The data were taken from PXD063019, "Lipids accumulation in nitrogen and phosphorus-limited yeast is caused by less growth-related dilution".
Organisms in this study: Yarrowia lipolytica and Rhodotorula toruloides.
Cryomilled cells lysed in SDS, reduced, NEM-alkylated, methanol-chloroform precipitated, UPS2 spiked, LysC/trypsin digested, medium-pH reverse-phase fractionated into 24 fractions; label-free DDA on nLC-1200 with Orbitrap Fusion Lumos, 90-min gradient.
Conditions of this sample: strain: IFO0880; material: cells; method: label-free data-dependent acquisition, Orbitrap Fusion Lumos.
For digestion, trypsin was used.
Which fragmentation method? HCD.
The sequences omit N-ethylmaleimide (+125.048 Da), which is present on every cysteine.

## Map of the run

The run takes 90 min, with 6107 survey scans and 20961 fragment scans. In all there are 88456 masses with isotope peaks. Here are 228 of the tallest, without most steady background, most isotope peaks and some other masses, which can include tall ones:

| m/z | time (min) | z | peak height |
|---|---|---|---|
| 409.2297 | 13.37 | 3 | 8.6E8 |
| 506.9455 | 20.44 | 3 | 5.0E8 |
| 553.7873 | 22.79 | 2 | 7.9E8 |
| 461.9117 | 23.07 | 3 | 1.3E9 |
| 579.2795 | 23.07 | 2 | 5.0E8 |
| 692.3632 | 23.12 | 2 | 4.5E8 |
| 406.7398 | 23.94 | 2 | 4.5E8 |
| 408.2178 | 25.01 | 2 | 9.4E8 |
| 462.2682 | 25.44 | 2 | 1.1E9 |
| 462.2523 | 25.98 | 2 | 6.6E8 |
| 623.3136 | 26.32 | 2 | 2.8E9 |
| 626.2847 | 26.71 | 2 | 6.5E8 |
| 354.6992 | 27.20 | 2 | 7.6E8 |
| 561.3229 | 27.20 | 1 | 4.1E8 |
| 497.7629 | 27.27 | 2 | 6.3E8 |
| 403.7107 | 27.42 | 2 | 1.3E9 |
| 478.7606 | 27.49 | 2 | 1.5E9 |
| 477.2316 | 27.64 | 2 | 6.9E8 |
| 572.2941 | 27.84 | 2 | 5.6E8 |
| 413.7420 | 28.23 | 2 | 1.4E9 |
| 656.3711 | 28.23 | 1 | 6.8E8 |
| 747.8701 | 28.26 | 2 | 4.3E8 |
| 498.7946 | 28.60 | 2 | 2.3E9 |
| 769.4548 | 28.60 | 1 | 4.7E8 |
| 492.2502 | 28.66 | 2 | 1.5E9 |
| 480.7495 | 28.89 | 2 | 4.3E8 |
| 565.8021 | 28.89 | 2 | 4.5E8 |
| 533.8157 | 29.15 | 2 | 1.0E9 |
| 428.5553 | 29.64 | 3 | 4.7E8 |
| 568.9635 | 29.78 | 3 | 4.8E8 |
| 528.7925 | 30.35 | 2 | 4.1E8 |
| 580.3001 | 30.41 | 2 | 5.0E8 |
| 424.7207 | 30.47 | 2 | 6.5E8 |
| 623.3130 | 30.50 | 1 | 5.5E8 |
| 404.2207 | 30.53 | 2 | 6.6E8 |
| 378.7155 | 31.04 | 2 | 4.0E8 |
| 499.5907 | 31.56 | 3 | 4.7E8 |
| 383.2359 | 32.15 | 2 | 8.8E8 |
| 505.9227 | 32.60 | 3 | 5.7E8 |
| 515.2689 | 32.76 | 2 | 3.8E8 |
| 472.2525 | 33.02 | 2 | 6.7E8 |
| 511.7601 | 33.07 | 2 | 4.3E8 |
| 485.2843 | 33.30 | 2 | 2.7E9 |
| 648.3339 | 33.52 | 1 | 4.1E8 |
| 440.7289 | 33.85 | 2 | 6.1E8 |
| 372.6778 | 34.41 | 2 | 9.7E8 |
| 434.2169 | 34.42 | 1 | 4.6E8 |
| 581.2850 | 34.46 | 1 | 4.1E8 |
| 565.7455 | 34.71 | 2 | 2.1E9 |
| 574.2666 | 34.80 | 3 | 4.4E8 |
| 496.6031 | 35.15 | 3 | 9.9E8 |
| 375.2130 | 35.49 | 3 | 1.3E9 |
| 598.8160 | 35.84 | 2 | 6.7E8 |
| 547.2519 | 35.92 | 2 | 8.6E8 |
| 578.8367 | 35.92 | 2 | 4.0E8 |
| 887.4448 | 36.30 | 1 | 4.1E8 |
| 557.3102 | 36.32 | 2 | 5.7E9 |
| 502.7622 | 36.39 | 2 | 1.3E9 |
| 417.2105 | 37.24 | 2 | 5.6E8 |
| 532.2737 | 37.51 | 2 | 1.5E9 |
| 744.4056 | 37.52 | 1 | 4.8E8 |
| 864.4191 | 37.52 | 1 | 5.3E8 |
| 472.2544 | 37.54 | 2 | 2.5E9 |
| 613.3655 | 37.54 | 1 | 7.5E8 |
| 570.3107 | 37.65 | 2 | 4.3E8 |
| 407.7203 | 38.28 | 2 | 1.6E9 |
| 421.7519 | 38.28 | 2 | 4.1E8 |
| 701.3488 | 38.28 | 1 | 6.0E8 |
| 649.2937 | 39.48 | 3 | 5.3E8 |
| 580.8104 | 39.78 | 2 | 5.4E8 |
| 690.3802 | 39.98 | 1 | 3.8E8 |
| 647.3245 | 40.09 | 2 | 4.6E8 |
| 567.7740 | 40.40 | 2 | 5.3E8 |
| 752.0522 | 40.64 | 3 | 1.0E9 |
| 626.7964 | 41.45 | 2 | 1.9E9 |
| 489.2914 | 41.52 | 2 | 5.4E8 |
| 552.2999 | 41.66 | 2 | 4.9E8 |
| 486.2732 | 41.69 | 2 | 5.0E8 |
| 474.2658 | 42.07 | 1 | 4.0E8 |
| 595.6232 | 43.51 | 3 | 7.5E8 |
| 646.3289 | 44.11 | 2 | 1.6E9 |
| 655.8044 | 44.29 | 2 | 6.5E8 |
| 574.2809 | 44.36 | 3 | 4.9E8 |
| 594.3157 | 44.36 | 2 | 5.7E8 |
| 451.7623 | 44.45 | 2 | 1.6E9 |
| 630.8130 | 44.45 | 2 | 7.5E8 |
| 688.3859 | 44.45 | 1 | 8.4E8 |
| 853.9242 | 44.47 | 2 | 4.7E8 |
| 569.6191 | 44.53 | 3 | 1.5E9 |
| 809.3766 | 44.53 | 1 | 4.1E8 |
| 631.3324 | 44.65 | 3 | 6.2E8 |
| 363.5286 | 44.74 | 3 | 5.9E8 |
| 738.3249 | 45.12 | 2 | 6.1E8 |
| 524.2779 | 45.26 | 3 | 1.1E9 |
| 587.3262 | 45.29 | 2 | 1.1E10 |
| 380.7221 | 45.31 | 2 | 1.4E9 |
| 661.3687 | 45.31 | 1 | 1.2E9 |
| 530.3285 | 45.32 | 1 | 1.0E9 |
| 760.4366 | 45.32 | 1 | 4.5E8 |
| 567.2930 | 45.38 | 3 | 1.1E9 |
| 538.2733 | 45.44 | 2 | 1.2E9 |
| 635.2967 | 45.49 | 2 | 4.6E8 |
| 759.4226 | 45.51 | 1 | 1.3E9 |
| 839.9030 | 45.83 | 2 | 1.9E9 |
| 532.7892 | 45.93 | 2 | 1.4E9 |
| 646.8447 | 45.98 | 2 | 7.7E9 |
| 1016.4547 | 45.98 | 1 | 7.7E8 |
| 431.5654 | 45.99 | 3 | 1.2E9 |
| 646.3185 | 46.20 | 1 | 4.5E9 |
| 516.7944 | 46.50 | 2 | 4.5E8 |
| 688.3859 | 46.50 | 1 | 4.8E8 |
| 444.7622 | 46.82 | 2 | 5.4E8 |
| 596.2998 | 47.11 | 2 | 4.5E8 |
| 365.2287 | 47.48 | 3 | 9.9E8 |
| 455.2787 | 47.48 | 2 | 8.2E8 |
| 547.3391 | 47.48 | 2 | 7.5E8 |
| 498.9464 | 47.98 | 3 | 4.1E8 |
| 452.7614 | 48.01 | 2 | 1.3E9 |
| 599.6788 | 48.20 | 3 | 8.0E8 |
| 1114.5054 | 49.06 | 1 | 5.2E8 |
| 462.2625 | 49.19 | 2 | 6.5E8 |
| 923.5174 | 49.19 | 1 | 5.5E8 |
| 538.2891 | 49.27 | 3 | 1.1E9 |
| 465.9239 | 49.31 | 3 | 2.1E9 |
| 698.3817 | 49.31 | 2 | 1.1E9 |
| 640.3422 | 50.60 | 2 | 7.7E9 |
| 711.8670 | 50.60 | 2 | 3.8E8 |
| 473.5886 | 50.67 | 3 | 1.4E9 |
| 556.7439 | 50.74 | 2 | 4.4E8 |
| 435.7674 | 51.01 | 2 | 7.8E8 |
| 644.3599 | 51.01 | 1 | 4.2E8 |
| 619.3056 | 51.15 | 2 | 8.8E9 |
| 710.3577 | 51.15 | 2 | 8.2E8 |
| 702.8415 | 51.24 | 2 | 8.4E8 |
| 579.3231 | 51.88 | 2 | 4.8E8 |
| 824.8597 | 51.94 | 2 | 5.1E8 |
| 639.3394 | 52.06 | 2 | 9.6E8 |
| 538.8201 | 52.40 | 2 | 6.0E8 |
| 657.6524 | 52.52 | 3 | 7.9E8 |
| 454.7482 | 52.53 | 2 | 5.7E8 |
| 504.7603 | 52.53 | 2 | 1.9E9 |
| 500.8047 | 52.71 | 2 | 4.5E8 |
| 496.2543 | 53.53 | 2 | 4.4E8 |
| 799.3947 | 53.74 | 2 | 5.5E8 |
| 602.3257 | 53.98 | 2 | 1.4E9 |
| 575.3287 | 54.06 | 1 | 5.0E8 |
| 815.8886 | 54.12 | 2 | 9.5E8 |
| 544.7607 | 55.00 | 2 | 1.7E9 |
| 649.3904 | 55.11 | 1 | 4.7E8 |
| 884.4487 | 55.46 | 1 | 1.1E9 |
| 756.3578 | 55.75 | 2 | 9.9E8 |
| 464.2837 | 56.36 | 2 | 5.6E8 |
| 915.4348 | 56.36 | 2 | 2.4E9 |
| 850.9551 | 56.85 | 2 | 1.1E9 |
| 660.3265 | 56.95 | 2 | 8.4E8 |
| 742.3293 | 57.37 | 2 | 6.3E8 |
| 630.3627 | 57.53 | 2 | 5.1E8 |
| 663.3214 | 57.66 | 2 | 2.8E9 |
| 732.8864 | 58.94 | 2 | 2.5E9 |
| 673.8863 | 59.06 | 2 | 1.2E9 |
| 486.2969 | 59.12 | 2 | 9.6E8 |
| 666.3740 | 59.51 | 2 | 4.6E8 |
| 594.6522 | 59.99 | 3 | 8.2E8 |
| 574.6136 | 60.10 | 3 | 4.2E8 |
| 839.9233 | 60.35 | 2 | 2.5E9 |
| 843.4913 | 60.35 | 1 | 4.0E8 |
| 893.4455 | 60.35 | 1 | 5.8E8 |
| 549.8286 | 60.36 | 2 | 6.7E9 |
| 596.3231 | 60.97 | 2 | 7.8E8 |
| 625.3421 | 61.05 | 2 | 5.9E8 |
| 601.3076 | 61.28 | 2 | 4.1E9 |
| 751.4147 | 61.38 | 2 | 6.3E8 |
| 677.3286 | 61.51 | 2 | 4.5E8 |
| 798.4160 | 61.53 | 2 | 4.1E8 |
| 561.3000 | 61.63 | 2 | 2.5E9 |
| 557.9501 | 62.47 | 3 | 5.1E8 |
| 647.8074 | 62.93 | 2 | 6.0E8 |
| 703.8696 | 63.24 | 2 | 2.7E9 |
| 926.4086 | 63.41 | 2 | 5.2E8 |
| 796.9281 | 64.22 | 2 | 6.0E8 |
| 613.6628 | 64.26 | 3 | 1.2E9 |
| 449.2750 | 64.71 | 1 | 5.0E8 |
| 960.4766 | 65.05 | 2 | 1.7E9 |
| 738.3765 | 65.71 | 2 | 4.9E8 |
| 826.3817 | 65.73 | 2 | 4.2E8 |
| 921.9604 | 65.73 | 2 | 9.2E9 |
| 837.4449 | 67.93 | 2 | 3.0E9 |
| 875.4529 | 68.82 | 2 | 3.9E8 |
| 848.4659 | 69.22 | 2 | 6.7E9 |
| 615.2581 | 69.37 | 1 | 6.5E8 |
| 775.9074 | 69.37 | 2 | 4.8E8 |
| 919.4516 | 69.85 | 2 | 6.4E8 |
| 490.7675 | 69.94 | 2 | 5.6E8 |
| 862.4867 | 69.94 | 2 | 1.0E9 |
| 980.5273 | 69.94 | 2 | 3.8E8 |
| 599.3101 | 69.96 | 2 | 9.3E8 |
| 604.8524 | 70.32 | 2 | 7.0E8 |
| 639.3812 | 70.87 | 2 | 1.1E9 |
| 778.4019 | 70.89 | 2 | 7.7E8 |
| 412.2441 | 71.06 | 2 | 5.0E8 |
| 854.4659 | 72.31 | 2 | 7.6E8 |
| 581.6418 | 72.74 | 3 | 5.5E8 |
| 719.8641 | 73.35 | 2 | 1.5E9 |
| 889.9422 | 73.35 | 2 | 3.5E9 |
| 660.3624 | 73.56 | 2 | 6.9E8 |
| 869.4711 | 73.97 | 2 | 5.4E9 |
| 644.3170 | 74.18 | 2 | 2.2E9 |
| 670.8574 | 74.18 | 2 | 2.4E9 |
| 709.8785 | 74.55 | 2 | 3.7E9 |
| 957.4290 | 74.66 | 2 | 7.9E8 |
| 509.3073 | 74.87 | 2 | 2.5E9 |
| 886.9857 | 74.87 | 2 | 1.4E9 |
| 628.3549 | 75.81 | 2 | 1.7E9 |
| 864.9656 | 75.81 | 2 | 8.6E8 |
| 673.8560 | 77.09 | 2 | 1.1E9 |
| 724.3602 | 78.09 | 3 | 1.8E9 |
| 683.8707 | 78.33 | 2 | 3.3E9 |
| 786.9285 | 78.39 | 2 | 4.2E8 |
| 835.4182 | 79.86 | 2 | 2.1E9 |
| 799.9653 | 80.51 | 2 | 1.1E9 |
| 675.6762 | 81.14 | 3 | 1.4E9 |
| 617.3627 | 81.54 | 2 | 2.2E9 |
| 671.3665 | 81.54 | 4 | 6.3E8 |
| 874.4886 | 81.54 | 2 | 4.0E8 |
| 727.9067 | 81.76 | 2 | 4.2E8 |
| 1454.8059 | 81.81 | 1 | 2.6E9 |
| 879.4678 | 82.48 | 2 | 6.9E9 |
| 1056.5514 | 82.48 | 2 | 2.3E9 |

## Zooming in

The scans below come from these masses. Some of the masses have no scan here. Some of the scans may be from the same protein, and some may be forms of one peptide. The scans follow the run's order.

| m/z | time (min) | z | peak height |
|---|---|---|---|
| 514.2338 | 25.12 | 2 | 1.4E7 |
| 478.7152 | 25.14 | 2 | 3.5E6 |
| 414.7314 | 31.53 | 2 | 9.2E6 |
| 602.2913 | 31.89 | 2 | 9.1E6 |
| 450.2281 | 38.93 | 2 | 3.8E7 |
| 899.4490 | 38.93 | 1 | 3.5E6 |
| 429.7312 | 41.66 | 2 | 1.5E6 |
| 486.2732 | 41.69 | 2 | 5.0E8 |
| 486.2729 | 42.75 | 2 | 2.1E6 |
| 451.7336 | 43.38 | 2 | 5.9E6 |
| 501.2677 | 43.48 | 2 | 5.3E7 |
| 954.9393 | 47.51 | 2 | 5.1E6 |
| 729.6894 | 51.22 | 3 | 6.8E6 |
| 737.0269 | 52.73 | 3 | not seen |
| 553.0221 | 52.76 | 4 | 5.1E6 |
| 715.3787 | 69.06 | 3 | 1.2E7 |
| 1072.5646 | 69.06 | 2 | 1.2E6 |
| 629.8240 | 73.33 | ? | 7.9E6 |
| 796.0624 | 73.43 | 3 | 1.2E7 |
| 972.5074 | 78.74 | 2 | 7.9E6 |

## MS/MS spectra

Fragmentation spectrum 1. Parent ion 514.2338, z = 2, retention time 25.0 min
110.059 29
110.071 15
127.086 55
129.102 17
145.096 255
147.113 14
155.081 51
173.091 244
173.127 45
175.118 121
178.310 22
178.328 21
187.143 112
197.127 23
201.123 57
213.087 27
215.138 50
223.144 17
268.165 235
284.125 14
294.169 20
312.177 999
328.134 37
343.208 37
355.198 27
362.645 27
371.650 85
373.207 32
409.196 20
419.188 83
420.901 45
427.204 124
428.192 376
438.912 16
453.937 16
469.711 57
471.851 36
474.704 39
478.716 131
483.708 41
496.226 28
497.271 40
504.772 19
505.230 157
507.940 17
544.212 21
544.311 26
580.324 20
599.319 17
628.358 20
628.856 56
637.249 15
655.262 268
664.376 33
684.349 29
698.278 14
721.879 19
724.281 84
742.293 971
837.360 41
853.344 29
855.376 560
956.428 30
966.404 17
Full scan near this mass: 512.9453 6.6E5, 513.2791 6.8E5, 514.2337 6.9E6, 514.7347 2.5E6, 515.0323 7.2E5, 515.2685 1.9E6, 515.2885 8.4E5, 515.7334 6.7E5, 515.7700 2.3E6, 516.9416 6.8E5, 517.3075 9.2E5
Rank 1: ATLSCDHR [very high, 99%]
Protein: Acetyltransferase component of pyruvate dehydrogenase complex (RHTO0S_08e01816g, A0A061B0V2)
Annotation: 110.07 [H immonium], 145.10 [a2], 155.08 [b2-H2O], 173.09 [b2], 173.13 [internal-LS-CO], 175.12 [y1], 187.14 [internal-TL-CO], 197.13 [internal-TL-H2O], 201.12 [internal-LS], 215.14 [internal-TL], 268.17 [b3-H2O], 294.17 [y2-H2O], 312.18 [y2], 328.13 [y4^2], 355.20 [b4-H2O], 362.65 [y5-H2O^2], 371.65 [y5^2], 373.21 [b4], 409.20 [y3-H2O], 419.19 [y6-H2O^2], 427.20 [y3], 428.19 [y6^2], 469.71 [y7-H2O^2], 478.72 [y7^2], 505.23 [prec-H2O^2], 637.25 [y4-H2O], 655.26 [y4], 698.28 [b6-H2O], 724.28 [y5-H2O], 742.29 [y5], 837.36 [y6-H2O], 853.34 [b7], 855.38 [y6], 956.43 [y7]

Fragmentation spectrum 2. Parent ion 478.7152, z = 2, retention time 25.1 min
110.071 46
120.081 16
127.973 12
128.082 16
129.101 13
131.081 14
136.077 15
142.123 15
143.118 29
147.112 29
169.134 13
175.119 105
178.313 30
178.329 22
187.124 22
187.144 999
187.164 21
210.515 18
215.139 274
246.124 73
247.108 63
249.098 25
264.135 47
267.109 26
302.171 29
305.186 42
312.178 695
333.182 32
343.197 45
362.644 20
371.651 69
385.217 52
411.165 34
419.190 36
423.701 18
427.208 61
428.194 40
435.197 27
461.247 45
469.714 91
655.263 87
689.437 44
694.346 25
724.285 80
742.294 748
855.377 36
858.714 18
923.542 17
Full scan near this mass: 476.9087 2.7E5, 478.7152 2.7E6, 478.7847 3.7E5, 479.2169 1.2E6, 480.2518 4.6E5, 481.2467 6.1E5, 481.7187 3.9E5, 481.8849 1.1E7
Against scan 1, this peptide measures about 71.04 Da lighter. The two peak together, so the shorter may have broken off the longer in the ion source. Recurring here: scan 1's y1, y2, y3, y4, y5, y5^2, y6 and y6^2. Moved by the same mass: scan 1's b4 to 302.17 (b3 here).
Rank 1: TLSCDHR [very high, 99%]
Protein: Acetyltransferase component of pyruvate dehydrogenase complex (RHTO0S_08e01816g, A0A061B0V2)
Annotation: 110.07 [H immonium], 175.12 [y1], 187.14 [a2], 215.14 [b2], 302.17 [b3], 312.18 [y2], 362.64 [y5-H2O^2], 371.65 [y5^2], 419.19 [y6-H2O^2], 427.21 [y3], 428.19 [y6^2], 469.71 [prec-H2O^2], 655.26 [y4], 724.29 [y5-H2O], 742.29 [y5], 855.38 [y6]

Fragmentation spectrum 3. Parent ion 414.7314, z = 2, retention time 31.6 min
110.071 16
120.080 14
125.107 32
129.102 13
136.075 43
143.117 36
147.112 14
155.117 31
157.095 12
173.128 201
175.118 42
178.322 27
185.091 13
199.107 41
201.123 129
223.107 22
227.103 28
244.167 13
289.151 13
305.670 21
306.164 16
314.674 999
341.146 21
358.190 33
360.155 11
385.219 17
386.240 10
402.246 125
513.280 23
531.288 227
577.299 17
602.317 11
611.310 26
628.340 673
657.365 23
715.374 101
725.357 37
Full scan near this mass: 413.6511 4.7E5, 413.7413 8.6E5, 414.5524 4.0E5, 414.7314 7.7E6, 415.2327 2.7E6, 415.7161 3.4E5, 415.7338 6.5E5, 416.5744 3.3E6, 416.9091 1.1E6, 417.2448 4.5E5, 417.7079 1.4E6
Rank 1: LSPENLR [very high, 98%]
Protein: Manganese superoxide dismutase (FGENESH: predicted gene_12.191, A0A0K3CNV9)
Annotation: 157.10 [internal-SP-CO], 173.13 [a2], 175.12 [y1], 185.09 [internal-SP], 199.11 [internal-PE-CO], 201.12 [b2], 227.10 [internal-PE], 305.67 [y5-H2O^2], 306.16 [y5-NH3^2], 314.67 [y5^2], 341.15 [internal-PEN], 358.19 [y6^2], 385.22 [y3-NH3], 402.25 [y3], 513.28 [y4-H2O], 531.29 [y4], 611.31 [y5-NH3], 628.34 [y5], 715.37 [y6]

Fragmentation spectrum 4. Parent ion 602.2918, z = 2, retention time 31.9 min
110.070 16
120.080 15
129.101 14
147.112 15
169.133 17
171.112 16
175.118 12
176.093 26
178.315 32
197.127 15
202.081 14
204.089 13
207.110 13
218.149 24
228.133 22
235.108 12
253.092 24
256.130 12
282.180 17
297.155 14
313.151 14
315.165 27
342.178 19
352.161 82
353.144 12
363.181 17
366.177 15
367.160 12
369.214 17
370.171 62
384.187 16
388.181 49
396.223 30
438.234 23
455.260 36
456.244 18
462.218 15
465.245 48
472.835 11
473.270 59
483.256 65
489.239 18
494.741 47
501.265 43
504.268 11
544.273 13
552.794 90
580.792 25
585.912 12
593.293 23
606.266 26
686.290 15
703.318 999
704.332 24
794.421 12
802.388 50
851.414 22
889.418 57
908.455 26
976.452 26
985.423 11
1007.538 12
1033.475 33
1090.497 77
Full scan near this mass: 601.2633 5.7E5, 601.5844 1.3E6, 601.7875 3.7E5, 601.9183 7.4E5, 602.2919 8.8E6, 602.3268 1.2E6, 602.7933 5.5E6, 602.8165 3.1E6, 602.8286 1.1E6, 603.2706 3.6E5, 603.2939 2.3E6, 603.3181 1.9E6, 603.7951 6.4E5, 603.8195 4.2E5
Rank 1: IGGSSVPGGEMGR [very high, 99%]
Protein: SET and MYND domain containing protein (AAT19DRAFT_9643, A0A2T0A2R3)
Annotation: 169.13 [internal-VP-CO], 171.11 [b2], 175.12 [y1], 197.13 [internal-VP], 202.08 [internal-GGS], 228.13 [b3], 297.16 [b4-H2O], 315.17 [b4], 352.16 [y7^2], 363.18 [y3], 384.19 [b5-H2O], 473.27 [a6], 483.26 [b6-H2O], 501.27 [b6], 593.29 [prec-H2O^2], 606.27 [y6], 686.29 [y7-NH3], 703.32 [y7], 802.39 [y8], 889.42 [y9], 976.45 [y10], 1033.48 [y11], 1090.50 [y12]

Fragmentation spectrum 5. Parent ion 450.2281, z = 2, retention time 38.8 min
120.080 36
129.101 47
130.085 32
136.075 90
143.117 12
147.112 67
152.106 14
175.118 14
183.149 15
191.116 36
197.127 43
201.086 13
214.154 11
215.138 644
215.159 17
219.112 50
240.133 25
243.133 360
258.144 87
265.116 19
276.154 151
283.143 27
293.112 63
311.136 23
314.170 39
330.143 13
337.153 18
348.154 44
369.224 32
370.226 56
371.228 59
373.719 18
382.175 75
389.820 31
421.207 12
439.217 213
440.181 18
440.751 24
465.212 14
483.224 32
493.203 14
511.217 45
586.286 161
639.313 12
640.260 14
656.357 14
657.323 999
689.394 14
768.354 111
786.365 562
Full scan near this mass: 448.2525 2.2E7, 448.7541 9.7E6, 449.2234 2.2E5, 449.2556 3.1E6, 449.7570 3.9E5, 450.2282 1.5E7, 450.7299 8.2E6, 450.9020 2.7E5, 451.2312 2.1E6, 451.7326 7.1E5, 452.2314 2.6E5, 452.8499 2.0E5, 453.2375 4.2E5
Rank 1: LEAFYEK [very high, 99%]
Protein: Glycolipid transfer protein domain-containing protein (AAT19DRAFT_13578, A0A2T0ABY6)
Annotation: 120.08 [F immonium], 129.10 [y1-H2O], 130.09 [y1-NH3], 136.08 [Y immonium], 147.11 [y1], 191.12 [internal-AF-CO], 201.09 [internal-EA], 215.14 [a2], 219.11 [internal-AF], 243.13 [b2], 258.14 [y2-H2O], 265.12 [internal-YE-CO], 276.15 [y2], 283.14 [internal-FY-CO], 293.11 [internal-YE], 311.14 [internal-FY], 314.17 [b3], 330.14 [internal-EAF-H2O], 348.15 [internal-EAF], 382.18 [internal-AFY], 421.21 [y3-H2O], 439.22 [y3], 440.18 [internal-FYE], 511.22 [internal-EAFY], 586.29 [y4], 639.31 [y5-H2O], 657.32 [y5], 768.35 [y6-H2O], 786.37 [y6]

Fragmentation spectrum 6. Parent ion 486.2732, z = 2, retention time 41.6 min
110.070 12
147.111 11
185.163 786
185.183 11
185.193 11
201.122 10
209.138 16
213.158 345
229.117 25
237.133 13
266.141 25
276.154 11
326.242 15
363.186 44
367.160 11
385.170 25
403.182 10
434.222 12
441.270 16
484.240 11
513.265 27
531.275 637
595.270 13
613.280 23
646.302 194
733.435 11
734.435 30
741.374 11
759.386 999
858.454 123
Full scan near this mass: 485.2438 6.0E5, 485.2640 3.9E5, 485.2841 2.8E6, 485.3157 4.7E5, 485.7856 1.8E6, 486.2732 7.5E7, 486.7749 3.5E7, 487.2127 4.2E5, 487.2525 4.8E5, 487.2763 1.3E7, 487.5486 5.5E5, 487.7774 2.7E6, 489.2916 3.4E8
Rank 1: LVIDPASEK [low, 50%] / LVLDPASEK [low, 50%]
The sequence fits with Ile and with Leu.
Protein: Acetyltransferase component of pyruvate dehydrogenase complex (RHTO0S_08e01816g, A0A061B0V2)
Annotation, taking the likeliest candidate: 147.11 [y1], 185.16 [a2], 201.12 [internal-ID-CO], 213.16 [b2], 229.12 [internal-ID], 266.14 [y5^2], 276.15 [y2], 326.24 [b3], 363.19 [y3], 385.17 [internal-PASE], 434.22 [y4], 441.27 [b4], 513.27 [y5-H2O], 531.28 [y5], 646.30 [y6], 741.37 [y7-H2O], 759.39 [y7], 858.45 [y8]

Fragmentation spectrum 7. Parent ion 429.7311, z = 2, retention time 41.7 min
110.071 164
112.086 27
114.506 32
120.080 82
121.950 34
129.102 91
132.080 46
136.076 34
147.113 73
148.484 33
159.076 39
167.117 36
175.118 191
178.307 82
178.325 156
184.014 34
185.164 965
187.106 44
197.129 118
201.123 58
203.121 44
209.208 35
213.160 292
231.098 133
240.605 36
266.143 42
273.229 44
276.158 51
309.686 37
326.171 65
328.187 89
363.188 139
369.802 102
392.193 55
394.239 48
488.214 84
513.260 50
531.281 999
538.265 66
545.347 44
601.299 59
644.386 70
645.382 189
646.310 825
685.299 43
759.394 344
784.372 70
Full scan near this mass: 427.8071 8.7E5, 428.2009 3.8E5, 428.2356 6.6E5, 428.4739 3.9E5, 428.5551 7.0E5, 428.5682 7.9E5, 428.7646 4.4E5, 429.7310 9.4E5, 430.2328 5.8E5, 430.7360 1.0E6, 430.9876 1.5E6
Rank 1: VIDPASEK [low, 50%] / VLDPASEK [low, 50%]
The sequence fits with Ile and with Leu.
Protein: Acetyltransferase component of pyruvate dehydrogenase complex (RHTO0S_08e01816g, A0A061B0V2)
Annotation, taking the likeliest candidate: 129.10 [y1-H2O], 147.11 [y1], 159.08 [internal-AS], 185.16 [a2], 213.16 [b2], 266.14 [y5^2], 276.16 [y2], 326.17 [internal-IDP], 328.19 [b3], 363.19 [y3], 513.26 [y5-H2O], 531.28 [y5], 646.31 [y6], 759.39 [y7]

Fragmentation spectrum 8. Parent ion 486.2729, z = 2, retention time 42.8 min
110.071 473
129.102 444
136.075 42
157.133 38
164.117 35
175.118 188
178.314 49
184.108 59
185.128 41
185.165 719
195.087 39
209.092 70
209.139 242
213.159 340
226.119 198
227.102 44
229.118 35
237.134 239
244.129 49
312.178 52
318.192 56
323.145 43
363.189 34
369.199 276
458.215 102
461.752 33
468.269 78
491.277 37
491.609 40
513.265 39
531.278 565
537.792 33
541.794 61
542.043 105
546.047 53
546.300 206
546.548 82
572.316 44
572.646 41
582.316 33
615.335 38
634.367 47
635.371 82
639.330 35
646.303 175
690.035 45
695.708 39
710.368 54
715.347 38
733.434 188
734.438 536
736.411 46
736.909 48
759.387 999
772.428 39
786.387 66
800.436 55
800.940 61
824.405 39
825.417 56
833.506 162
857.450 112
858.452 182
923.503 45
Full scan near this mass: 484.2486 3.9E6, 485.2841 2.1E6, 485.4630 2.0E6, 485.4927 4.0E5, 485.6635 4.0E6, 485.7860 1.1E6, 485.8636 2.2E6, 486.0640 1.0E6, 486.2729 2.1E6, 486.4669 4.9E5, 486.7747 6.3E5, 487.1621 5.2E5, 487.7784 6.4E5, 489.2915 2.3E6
Rank 1: LVIDPASEK [low, 50%] / LVLDPASEK [low, 50%]
The sequence fits with Ile and with Leu.
Protein: Acetyltransferase component of pyruvate dehydrogenase complex (RHTO0S_08e01816g, A0A061B0V2)
Annotation, taking the likeliest candidate: 129.10 [y1-H2O], 185.17 [a2], 213.16 [b2], 363.19 [y3], 513.27 [y5-H2O], 531.28 [y5], 646.30 [y6], 759.39 [y7], 858.45 [y8]
Looks chimeric with: DKPEERPTVLLLHANAGNVGHR, charge 5, m/z 485.46; its peaks: 175.12 [y1], 244.13 [b2], 312.18 [y2], 369.20 [y3], 468.27 [y4], 639.33 [y6], 710.37 [y7]

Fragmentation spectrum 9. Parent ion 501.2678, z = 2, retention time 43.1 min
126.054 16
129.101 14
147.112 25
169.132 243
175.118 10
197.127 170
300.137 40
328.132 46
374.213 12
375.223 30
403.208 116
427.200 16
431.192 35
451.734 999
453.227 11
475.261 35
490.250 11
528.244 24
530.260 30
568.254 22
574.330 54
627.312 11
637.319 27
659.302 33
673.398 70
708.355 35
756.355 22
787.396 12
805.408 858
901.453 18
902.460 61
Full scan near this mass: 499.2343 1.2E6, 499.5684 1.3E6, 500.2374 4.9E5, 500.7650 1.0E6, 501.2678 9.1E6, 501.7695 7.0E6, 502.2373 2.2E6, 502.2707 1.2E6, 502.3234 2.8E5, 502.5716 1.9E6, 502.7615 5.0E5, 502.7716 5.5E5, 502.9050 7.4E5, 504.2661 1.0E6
Rank 1: VPPAFDVEK [very high, 99%]
Protein: Manganese superoxide dismutase (FGENESH: predicted gene_12.191, A0A0K3CNV9)
Annotation: 129.10 [y1-H2O], 147.11 [y1], 169.13 [a2], 197.13 [b2], 375.22 [y3], 403.21 [y7^2], 431.19 [internal-PAFD], 451.73 [y8^2], 490.25 [y4], 528.24 [internal-PPAFD], 530.26 [internal-PAFDV], 627.31 [b6], 637.32 [y5], 659.30 [internal-PAFDVE], 708.36 [y6], 787.40 [y7-H2O], 805.41 [y7], 902.46 [y8]
Looks chimeric with: VCVVTGAAR, charge 2, m/z 500.76; its peaks: 175.12 [y1], 328.13 [b2], 374.21 [y4], 427.20 [b3], 475.26 [y5], 574.33 [y6], 673.40 [y7], 901.45 [y8]

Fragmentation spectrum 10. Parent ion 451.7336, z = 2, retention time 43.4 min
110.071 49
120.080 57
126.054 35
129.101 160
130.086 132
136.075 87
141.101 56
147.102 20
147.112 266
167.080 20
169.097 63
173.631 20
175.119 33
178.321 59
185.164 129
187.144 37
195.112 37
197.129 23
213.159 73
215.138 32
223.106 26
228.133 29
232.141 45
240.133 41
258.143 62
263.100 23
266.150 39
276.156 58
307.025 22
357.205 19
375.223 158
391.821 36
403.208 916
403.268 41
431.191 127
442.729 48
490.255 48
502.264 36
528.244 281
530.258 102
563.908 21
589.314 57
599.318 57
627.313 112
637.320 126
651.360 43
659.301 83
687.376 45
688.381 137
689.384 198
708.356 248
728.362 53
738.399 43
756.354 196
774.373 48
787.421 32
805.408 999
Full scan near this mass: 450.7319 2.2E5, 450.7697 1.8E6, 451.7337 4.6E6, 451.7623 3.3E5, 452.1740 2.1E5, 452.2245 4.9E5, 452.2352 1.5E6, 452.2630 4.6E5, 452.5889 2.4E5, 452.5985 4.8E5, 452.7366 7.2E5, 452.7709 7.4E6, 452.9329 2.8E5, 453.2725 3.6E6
Relative to scan 9, this peptide measures about 99.07 Da lighter. The peaks in common include scan 9's y1, y3, y4, y5, y6, y7 and y7^2. Moved by the same mass: that scan's b6 to 528.24 (b5 here).
Rank 1: PPAFDVEK [very high, 99%]
Protein: Manganese superoxide dismutase (FGENESH: predicted gene_12.191, A0A0K3CNV9)
Annotation: 120.08 [F immonium], 129.10 [y1-H2O], 130.09 [y1-NH3], 141.10 [internal-PA-CO], 147.11 [y1], 169.10 [internal-PA], 195.11 [b2], 258.14 [y2-H2O], 263.10 [internal-FD], 266.15 [b3], 276.16 [y2], 375.22 [y3], 403.21 [y7^2], 431.19 [internal-PAFD], 442.73 [prec-H2O^2], 490.26 [y4], 528.24 [b5], 530.26 [internal-PAFDV], 599.32 [a6], 627.31 [b6], 637.32 [y5], 659.30 [internal-PAFDVE], 708.36 [y6], 728.36 [a7], 756.35 [b7], 805.41 [y7]

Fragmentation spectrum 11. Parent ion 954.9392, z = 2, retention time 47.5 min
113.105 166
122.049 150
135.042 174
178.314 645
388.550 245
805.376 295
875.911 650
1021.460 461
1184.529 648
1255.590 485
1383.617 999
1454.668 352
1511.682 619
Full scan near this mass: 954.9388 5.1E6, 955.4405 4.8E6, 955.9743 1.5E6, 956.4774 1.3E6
Rank 1: ASPAAGAGAAYTDTPVSN[Deamidated]MR [moderate, 75%] / another sequence or form [very low, 25%]
Protein: Acetyltransferase component of pyruvate dehydrogenase complex (RHTO0S_08e01816g, A0A061B0V2), if the peptide is right
Annotation: 805.38 [y7], 875.91 [y18^2], 1021.46 [y9], 1184.53 [y10], 1383.62 [y13], 1454.67 [y14], 1511.68 [y15]

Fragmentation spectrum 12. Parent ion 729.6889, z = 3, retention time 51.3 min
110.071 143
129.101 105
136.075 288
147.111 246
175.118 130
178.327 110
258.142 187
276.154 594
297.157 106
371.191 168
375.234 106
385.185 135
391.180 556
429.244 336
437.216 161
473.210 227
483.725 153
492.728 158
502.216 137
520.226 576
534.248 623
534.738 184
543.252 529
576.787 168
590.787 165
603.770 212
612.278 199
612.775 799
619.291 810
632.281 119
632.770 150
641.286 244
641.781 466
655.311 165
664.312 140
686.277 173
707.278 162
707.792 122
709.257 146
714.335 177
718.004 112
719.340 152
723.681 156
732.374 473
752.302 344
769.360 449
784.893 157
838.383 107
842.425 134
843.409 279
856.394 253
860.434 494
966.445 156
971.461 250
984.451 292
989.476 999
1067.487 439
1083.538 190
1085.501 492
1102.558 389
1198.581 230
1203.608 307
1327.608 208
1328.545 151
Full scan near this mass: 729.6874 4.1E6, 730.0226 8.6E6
Rank 1: YTAHPAQSQTLEQLVEN[Deamidated]EK [very high, 99%]
Protein: Glycolipid transfer protein domain-containing protein (AAT19DRAFT_13578, A0A2T0ABY6)
Annotation: 110.07 [H immonium], 129.10 [y1-H2O], 136.08 [Y immonium], 147.11 [y1], 258.14 [y2-H2O], 276.15 [y2], 297.16 [internal-PAQ], 371.19 [internal-LEQ], 385.19 [b7^2], 391.18 [y3], 473.21 [b4], 483.73 [b9-H2O^2], 492.73 [b9^2], 502.22 [y4-H2O], 520.23 [y4], 534.25 [b10-H2O^2], 534.74 [b10-NH3^2], 543.25 [b10^2], 590.79 [b11-H2O^2], 619.29 [y5], 655.31 [b12-H2O^2], 664.31 [b12^2], 719.34 [b13-H2O^2], 723.68 [prec-H2O^3], 732.37 [y6], 769.36 [b7], 784.89 [b14^2], 838.38 [b8-H2O], 842.43 [y7-H2O], 843.41 [y7-NH3], 856.39 [b8], 860.43 [y7], 966.45 [b9-H2O], 971.46 [y8-H2O], 984.45 [b9], 989.48 [y8], 1067.49 [b10-H2O], 1085.50 [b10], 1102.56 [y9], 1198.58 [b11], 1203.61 [y10]

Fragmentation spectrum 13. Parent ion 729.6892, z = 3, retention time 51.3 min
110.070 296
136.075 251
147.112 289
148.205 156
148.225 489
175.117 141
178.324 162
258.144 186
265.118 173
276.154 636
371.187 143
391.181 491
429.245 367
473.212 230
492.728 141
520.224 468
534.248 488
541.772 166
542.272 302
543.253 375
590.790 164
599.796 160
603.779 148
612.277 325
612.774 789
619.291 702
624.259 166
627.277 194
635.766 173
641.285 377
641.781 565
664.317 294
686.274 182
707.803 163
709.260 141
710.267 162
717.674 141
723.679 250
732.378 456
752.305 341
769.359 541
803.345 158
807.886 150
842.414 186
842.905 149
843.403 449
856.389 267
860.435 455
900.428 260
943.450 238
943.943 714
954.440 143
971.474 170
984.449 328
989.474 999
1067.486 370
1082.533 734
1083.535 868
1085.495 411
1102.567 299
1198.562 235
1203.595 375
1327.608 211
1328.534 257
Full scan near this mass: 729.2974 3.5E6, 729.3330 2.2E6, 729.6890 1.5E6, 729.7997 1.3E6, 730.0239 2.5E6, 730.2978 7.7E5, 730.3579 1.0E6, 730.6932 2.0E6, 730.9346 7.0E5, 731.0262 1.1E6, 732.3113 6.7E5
Same precursor as scan 12 and at about the same time. Shared peaks include that scan's y3, y4, y5, y6, y7, y8, y9 and y10.
Rank 1: YTAHPAQSQTLEQLVEN[Deamidated]EK [very high, 99%]
Protein: Glycolipid transfer protein domain-containing protein (AAT19DRAFT_13578, A0A2T0ABY6)
Annotation: 110.07 [H immonium], 136.08 [Y immonium], 147.11 [y1], 258.14 [y2-H2O], 265.12 [b2], 276.15 [y2], 391.18 [y3], 473.21 [b4], 492.73 [b9^2], 520.22 [y4], 534.25 [b10-H2O^2], 543.25 [b10^2], 590.79 [b11-H2O^2], 599.80 [b11^2], 619.29 [y5], 664.32 [b12^2], 723.68 [prec-H2O^3], 732.38 [y6], 769.36 [b7], 842.41 [y7-H2O], 843.40 [y7-NH3], 856.39 [b8], 860.44 [y7], 971.47 [y8-H2O], 984.45 [b9], 989.47 [y8], 1067.49 [b10-H2O], 1085.50 [b10], 1102.57 [y9], 1198.56 [b11], 1203.60 [y10], 1327.61 [b12]

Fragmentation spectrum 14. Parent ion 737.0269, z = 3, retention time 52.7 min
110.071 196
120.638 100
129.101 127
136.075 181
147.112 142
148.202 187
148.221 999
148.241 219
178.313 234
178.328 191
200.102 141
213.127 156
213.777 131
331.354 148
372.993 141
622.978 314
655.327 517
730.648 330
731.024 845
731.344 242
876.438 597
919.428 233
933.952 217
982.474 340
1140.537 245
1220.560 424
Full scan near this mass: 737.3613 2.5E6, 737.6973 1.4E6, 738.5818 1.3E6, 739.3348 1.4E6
Rank 1: SGTPHYYLTAEINMDRVNK [high, 90%]
Protein: Acetyltransferase component of pyruvate dehydrogenase complex (RHTO0S_08e01816g, A0A061B0V2)
Annotation: 110.07 [H immonium], 129.10 [y1-H2O], 136.08 [Y immonium], 147.11 [y1], 655.33 [y16^3], 731.02 [prec-H2O^3], 731.34 [prec-NH3^3], 876.44 [y7], 919.43 [b8], 933.95 [y15^2], 982.47 [y16^2], 1220.56 [b11]

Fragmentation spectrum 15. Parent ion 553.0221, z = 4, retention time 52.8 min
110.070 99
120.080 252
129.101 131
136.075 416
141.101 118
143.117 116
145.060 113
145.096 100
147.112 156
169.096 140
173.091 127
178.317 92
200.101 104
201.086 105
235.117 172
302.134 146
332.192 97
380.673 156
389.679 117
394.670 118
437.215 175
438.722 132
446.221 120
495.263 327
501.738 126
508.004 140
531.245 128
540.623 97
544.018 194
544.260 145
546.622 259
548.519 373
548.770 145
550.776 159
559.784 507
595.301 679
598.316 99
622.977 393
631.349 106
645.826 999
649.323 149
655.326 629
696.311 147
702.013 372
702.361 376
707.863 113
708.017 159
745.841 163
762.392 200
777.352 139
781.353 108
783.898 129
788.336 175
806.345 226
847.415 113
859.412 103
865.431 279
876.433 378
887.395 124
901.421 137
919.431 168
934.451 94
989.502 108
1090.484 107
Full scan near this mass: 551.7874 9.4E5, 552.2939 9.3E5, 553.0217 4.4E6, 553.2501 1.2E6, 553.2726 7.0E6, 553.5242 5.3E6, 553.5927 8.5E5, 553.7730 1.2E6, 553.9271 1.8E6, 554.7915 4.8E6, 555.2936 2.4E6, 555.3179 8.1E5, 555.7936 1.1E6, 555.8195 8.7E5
The same neutral mass as scan 14, at another charge and at about the same time. Recurring here: scan 14's b8, y1, y7 and y16^3.
Rank 1: SGTPHYYLTAEINMDRVNK [very high, 99%]
Protein: Acetyltransferase component of pyruvate dehydrogenase complex (RHTO0S_08e01816g, A0A061B0V2)
Annotation: 110.07 [H immonium], 129.10 [y1-H2O], 136.08 [Y immonium], 145.06 [b2], 145.10 [internal-TA-CO], 147.11 [y1], 173.09 [internal-TA], 201.09 [internal-AE], 235.12 [internal-PH], 302.13 [internal-TAE], 394.67 [b7-H2O^2], 438.72 [y7^2], 495.26 [y8^2], 501.74 [b9-H2O^2], 548.52 [prec-H2O^4], 548.77 [prec-NH3^4], 550.78 [y9-H2O^2], 559.78 [y9^2], 595.30 [y10^2], 622.98 [y15^3], 631.35 [y5], 645.83 [y11^2], 655.33 [y16^3], 702.36 [y12^2], 708.02 [y18^3], 762.39 [y6], 781.35 [b14-NH3^2], 783.90 [y13^2], 788.34 [b7-H2O], 806.35 [b7], 859.41 [y7-NH3], 865.43 [y14^2], 876.43 [y7], 901.42 [b8-H2O], 919.43 [b8]

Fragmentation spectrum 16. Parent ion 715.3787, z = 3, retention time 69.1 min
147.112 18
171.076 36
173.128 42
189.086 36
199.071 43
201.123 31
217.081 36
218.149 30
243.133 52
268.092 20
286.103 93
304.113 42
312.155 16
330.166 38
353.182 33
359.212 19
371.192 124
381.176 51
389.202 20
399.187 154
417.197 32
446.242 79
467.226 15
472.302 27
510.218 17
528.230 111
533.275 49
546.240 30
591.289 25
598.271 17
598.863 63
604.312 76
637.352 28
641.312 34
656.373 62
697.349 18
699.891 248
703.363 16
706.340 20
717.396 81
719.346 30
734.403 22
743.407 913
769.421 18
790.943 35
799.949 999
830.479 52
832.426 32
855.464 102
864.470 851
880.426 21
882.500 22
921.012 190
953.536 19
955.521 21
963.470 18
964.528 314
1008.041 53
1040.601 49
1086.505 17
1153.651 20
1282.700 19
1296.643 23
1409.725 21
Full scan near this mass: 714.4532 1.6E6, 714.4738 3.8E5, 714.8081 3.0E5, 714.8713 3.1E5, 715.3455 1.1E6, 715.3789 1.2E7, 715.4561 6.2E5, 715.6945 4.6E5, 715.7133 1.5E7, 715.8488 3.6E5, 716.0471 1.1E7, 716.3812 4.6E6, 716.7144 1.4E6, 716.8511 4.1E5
Rank 1: Q[Deamidated]SSLELSSDRPIILASPMAK [very high, 99%]
Protein: Acetyltransferase component of pyruvate dehydrogenase complex (RHTO0S_08e01816g, A0A061B0V2)
Annotation: 147.11 [y1], 189.09 [a2], 199.07 [b2-H2O], 201.12 [y2-NH3], 217.08 [b2], 218.15 [y2], 243.13 [internal-LE], 286.10 [b3-H2O], 304.11 [b3], 312.16 [internal-SLE-H2O], 330.17 [internal-SLE], 389.20 [a4], 399.19 [b4-H2O], 417.20 [b4], 446.24 [y4], 528.23 [b5-H2O], 533.28 [y5], 546.24 [b5], 598.86 [y11^2], 604.31 [y6], 641.31 [b6-H2O], 656.37 [y12^2], 699.89 [y13^2], 717.40 [y7], 734.40 [y14-H2O^2], 743.41 [y14^2], 790.94 [y15-H2O^2], 799.95 [y15^2], 830.48 [y8], 855.46 [y16-H2O^2], 864.47 [y16^2], 921.01 [y17^2], 955.52 [y18-H2O^2], 964.53 [y18^2], 1008.04 [y19^2], 1086.51 [b10-H2O], 1296.64 [b12-H2O], 1409.73 [b13-H2O]

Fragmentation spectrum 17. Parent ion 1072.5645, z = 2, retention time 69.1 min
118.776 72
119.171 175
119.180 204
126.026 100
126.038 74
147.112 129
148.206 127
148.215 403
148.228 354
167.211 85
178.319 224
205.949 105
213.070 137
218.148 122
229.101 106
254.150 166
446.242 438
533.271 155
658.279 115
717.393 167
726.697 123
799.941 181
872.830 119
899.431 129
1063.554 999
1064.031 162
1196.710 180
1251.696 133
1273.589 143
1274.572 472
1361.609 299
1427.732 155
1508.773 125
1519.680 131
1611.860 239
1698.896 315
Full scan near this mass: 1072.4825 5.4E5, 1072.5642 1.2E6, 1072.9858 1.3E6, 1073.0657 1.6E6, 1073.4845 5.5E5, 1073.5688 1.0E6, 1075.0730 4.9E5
Same neutral mass as scan 16, at another charge and at about the same time. The peaks in common include scan 16's y1, y2, y4, y5, y7 and y15^2.
Rank 1: Q[Deamidated]SSLELSSDRPIILASPMAK [moderate, 70%] / another sequence or form [very low, 30%]
Protein: Acetyltransferase component of pyruvate dehydrogenase complex (RHTO0S_08e01816g, A0A061B0V2), if the peptide is right
Annotation: 147.11 [y1], 218.15 [y2], 229.10 [internal-PM], 446.24 [y4], 533.27 [y5], 717.39 [y7], 799.94 [y15^2], 1063.55 [prec-H2O^2], 1196.71 [y11], 1427.73 [b13], 1611.86 [b15], 1698.90 [b16]

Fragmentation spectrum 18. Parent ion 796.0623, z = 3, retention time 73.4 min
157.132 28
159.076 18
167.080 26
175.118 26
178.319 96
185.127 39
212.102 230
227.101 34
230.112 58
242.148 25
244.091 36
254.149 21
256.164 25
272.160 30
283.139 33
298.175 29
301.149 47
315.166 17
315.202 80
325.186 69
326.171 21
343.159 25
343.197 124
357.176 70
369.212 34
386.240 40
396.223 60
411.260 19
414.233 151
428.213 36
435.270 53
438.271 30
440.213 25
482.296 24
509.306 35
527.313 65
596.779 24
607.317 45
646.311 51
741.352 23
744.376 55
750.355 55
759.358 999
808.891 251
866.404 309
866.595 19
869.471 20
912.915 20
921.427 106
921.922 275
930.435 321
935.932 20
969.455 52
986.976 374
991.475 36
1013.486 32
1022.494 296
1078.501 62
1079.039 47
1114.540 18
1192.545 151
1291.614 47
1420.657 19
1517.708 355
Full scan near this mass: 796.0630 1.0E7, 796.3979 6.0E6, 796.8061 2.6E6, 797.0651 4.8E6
Rank 1: ASALALQDVPEVNSGW[Trp->Kynurenin]HGDFIR [high, 90%]
Protein: Acetyltransferase component of pyruvate dehydrogenase complex (RHTO0S_08e01816g, A0A061B0V2)
Annotation: 157.13 [internal-AL-CO], 159.08 [b2], 175.12 [y1], 185.13 [internal-AL], 212.10 [b3-H2O], 227.10 [internal-PE], 230.11 [b3], 242.15 [internal-LQ], 244.09 [internal-QD], 254.15 [internal-SAL-H2O], 256.16 [internal-ALA], 272.16 [internal-SAL], 283.14 [internal-VNS-H2O], 301.15 [internal-VNS], 315.20 [a4], 325.19 [b4-H2O], 326.17 [internal-VPE], 343.16 [internal-QDV], 343.20 [b4], 357.18 [internal-LQD], 386.24 [a5], 396.22 [b5-H2O], 414.23 [b5], 428.21 [internal-ALQD], 435.27 [y3], 440.21 [internal-QDVP], 509.31 [b6-H2O], 527.31 [b6], 596.78 [y10^2], 607.32 [y5], 646.31 [y11^2], 744.38 [y6], 750.36 [y13-H2O^2], 759.36 [y13^2], 808.89 [y14^2], 866.40 [y15^2], 869.47 [b9], 921.43 [y16-H2O^2], 921.92 [y16-NH3^2], 930.44 [y16^2], 986.98 [y17^2], 991.48 [y8], 1013.49 [y18-H2O^2], 1022.49 [y18^2], 1078.50 [y9], 1079.04 [y19^2], 1192.55 [y10], 1291.61 [y11], 1420.66 [y12], 1517.71 [y13]

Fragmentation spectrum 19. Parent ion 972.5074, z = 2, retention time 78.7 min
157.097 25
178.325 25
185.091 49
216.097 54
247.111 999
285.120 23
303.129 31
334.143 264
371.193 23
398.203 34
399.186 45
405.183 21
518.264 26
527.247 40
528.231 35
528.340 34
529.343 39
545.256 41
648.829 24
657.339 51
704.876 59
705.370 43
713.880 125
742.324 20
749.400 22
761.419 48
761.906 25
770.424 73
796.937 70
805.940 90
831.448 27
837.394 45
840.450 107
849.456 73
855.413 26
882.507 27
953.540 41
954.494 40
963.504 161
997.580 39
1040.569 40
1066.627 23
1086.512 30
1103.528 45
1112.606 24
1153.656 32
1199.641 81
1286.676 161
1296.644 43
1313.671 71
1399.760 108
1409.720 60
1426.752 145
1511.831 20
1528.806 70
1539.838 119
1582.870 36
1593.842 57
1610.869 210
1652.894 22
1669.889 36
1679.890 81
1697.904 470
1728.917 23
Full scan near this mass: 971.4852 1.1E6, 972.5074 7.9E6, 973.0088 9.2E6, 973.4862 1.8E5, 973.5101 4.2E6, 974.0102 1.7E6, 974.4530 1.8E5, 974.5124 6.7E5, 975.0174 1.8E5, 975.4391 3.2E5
Rank 1: QSSLELSSDRPIILASPM [very high, 99%]
Protein: Acetyltransferase component of pyruvate dehydrogenase complex (RHTO0S_08e01816g, A0A061B0V2)
Annotation: 157.10 [internal-SP-CO], 185.09 [internal-SP], 216.10 [b2], 247.11 [y2], 285.12 [b3-H2O], 303.13 [b3], 334.14 [y3], 398.20 [b4-H2O], 399.19 [b4-NH3], 405.18 [y4], 518.26 [y5], 527.25 [b5-H2O], 528.23 [b5-NH3], 545.26 [b5], 648.83 [b12-NH3^2], 657.34 [b12^2], 704.88 [b13-H2O^2], 705.37 [b13-NH3^2], 713.88 [b13^2], 761.42 [b14-H2O^2], 761.91 [b14-NH3^2], 770.42 [b14^2], 796.94 [b15-H2O^2], 805.94 [b15^2], 840.45 [b16-H2O^2], 849.46 [b16^2], 963.50 [prec-H2O^2], 997.58 [y9], 1086.51 [b10-NH3], 1103.53 [b10], 1112.61 [y10], 1199.64 [y11], 1286.68 [y12], 1296.64 [b12-NH3], 1313.67 [b12], 1399.76 [y13], 1409.72 [b13-NH3], 1426.75 [b13], 1511.83 [a14], 1528.81 [y14], 1539.84 [b14], 1582.87 [a15], 1593.84 [b15-NH3], 1610.87 [b15], 1679.89 [b16-H2O], 1697.90 [b16], 1728.92 [y16]

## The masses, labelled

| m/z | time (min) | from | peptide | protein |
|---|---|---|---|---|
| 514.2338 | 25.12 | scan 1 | ATLSCDHR | Acetyltransferase component of pyruvate dehydrogenase complex (A0A061B0V2) |
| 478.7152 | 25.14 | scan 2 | TLSCDHR | Acetyltransferase component of pyruvate dehydrogenase complex (A0A061B0V2) |
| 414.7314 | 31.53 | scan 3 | LSPENLR | Manganese superoxide dismutase (A0A0K3CNV9) |
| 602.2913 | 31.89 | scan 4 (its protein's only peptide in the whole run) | IGGSSVPGGEMGR | SET and MYND domain containing protein (A0A2T0A2R3) (rests on one peptide) |
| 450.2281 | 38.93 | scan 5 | LEAFYEK | Glycolipid transfer protein domain-containing protein (A0A2T0ABY6) |
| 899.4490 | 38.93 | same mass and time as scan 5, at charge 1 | LEAFYEK | Glycolipid transfer protein domain-containing protein (A0A2T0ABY6) |
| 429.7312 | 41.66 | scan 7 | VIDPASEK (I or L uncertain) | Acetyltransferase component of pyruvate dehydrogenase complex (A0A061B0V2) |
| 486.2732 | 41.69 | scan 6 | LVIDPASEK (I or L uncertain) | Acetyltransferase component of pyruvate dehydrogenase complex (A0A061B0V2) |
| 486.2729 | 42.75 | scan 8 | LVIDPASEK (I or L uncertain) | Acetyltransferase component of pyruvate dehydrogenase complex (A0A061B0V2) |
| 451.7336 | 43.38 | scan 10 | PPAFDVEK | Manganese superoxide dismutase (A0A0K3CNV9) |
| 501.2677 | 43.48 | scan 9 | VPPAFDVEK | Manganese superoxide dismutase (A0A0K3CNV9) |
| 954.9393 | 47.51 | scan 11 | ASPAAGAGAAYTDTPVSN[Deamidated]MR (uncertain) | Acetyltransferase component of pyruvate dehydrogenase complex (A0A061B0V2), if the peptide is right |
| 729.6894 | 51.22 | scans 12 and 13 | YTAHPAQSQTLEQLVEN[Deamidated]EK | Glycolipid transfer protein domain-containing protein (A0A2T0ABY6) |
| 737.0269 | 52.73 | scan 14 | SGTPHYYLTAEINMDRVNK | Acetyltransferase component of pyruvate dehydrogenase complex (A0A061B0V2) |
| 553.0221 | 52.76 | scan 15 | SGTPHYYLTAEINMDRVNK | Acetyltransferase component of pyruvate dehydrogenase complex (A0A061B0V2) |
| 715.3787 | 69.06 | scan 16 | Q[Deamidated]SSLELSSDRPIILASPMAK | Acetyltransferase component of pyruvate dehydrogenase complex (A0A061B0V2) |
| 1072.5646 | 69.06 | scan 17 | Q[Deamidated]SSLELSSDRPIILASPMAK (uncertain) | Acetyltransferase component of pyruvate dehydrogenase complex (A0A061B0V2), if the peptide is right |
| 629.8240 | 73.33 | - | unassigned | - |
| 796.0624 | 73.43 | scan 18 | ASALALQDVPEVNSGW[Trp->Kynurenin]HGDFIR | Acetyltransferase component of pyruvate dehydrogenase complex (A0A061B0V2) |
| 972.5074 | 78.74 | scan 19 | QSSLELSSDRPIILASPM | Acetyltransferase component of pyruvate dehydrogenase complex (A0A061B0V2) |

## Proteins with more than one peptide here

- Scans 1, 2, 6, 7, 8, 14, 15, 16, 18 and 19: 8 peptides of Acetyltransferase component of pyruvate dehydrogenase complex (RHTO0S_08e01816g, A0A061B0V2). These scans cover residues 260-279, 358-376, 413-434, 527-535 and 545-552 of its 578 residues. Scans 11 and 17 may belong here too.
- Scans 3, 9 and 10: 3 peptides of Manganese superoxide dismutase (FGENESH: predicted gene_12.191, A0A0K3CNV9). These scans cover residues 37-45 and 51-57 of its 343 residues.
- Scans 5, 12 and 13: 2 peptides of Glycolipid transfer protein domain-containing protein (AAT19DRAFT_13578, A0A2T0ABY6). These scans cover residues 64-82 and 184-190 of its 197 residues.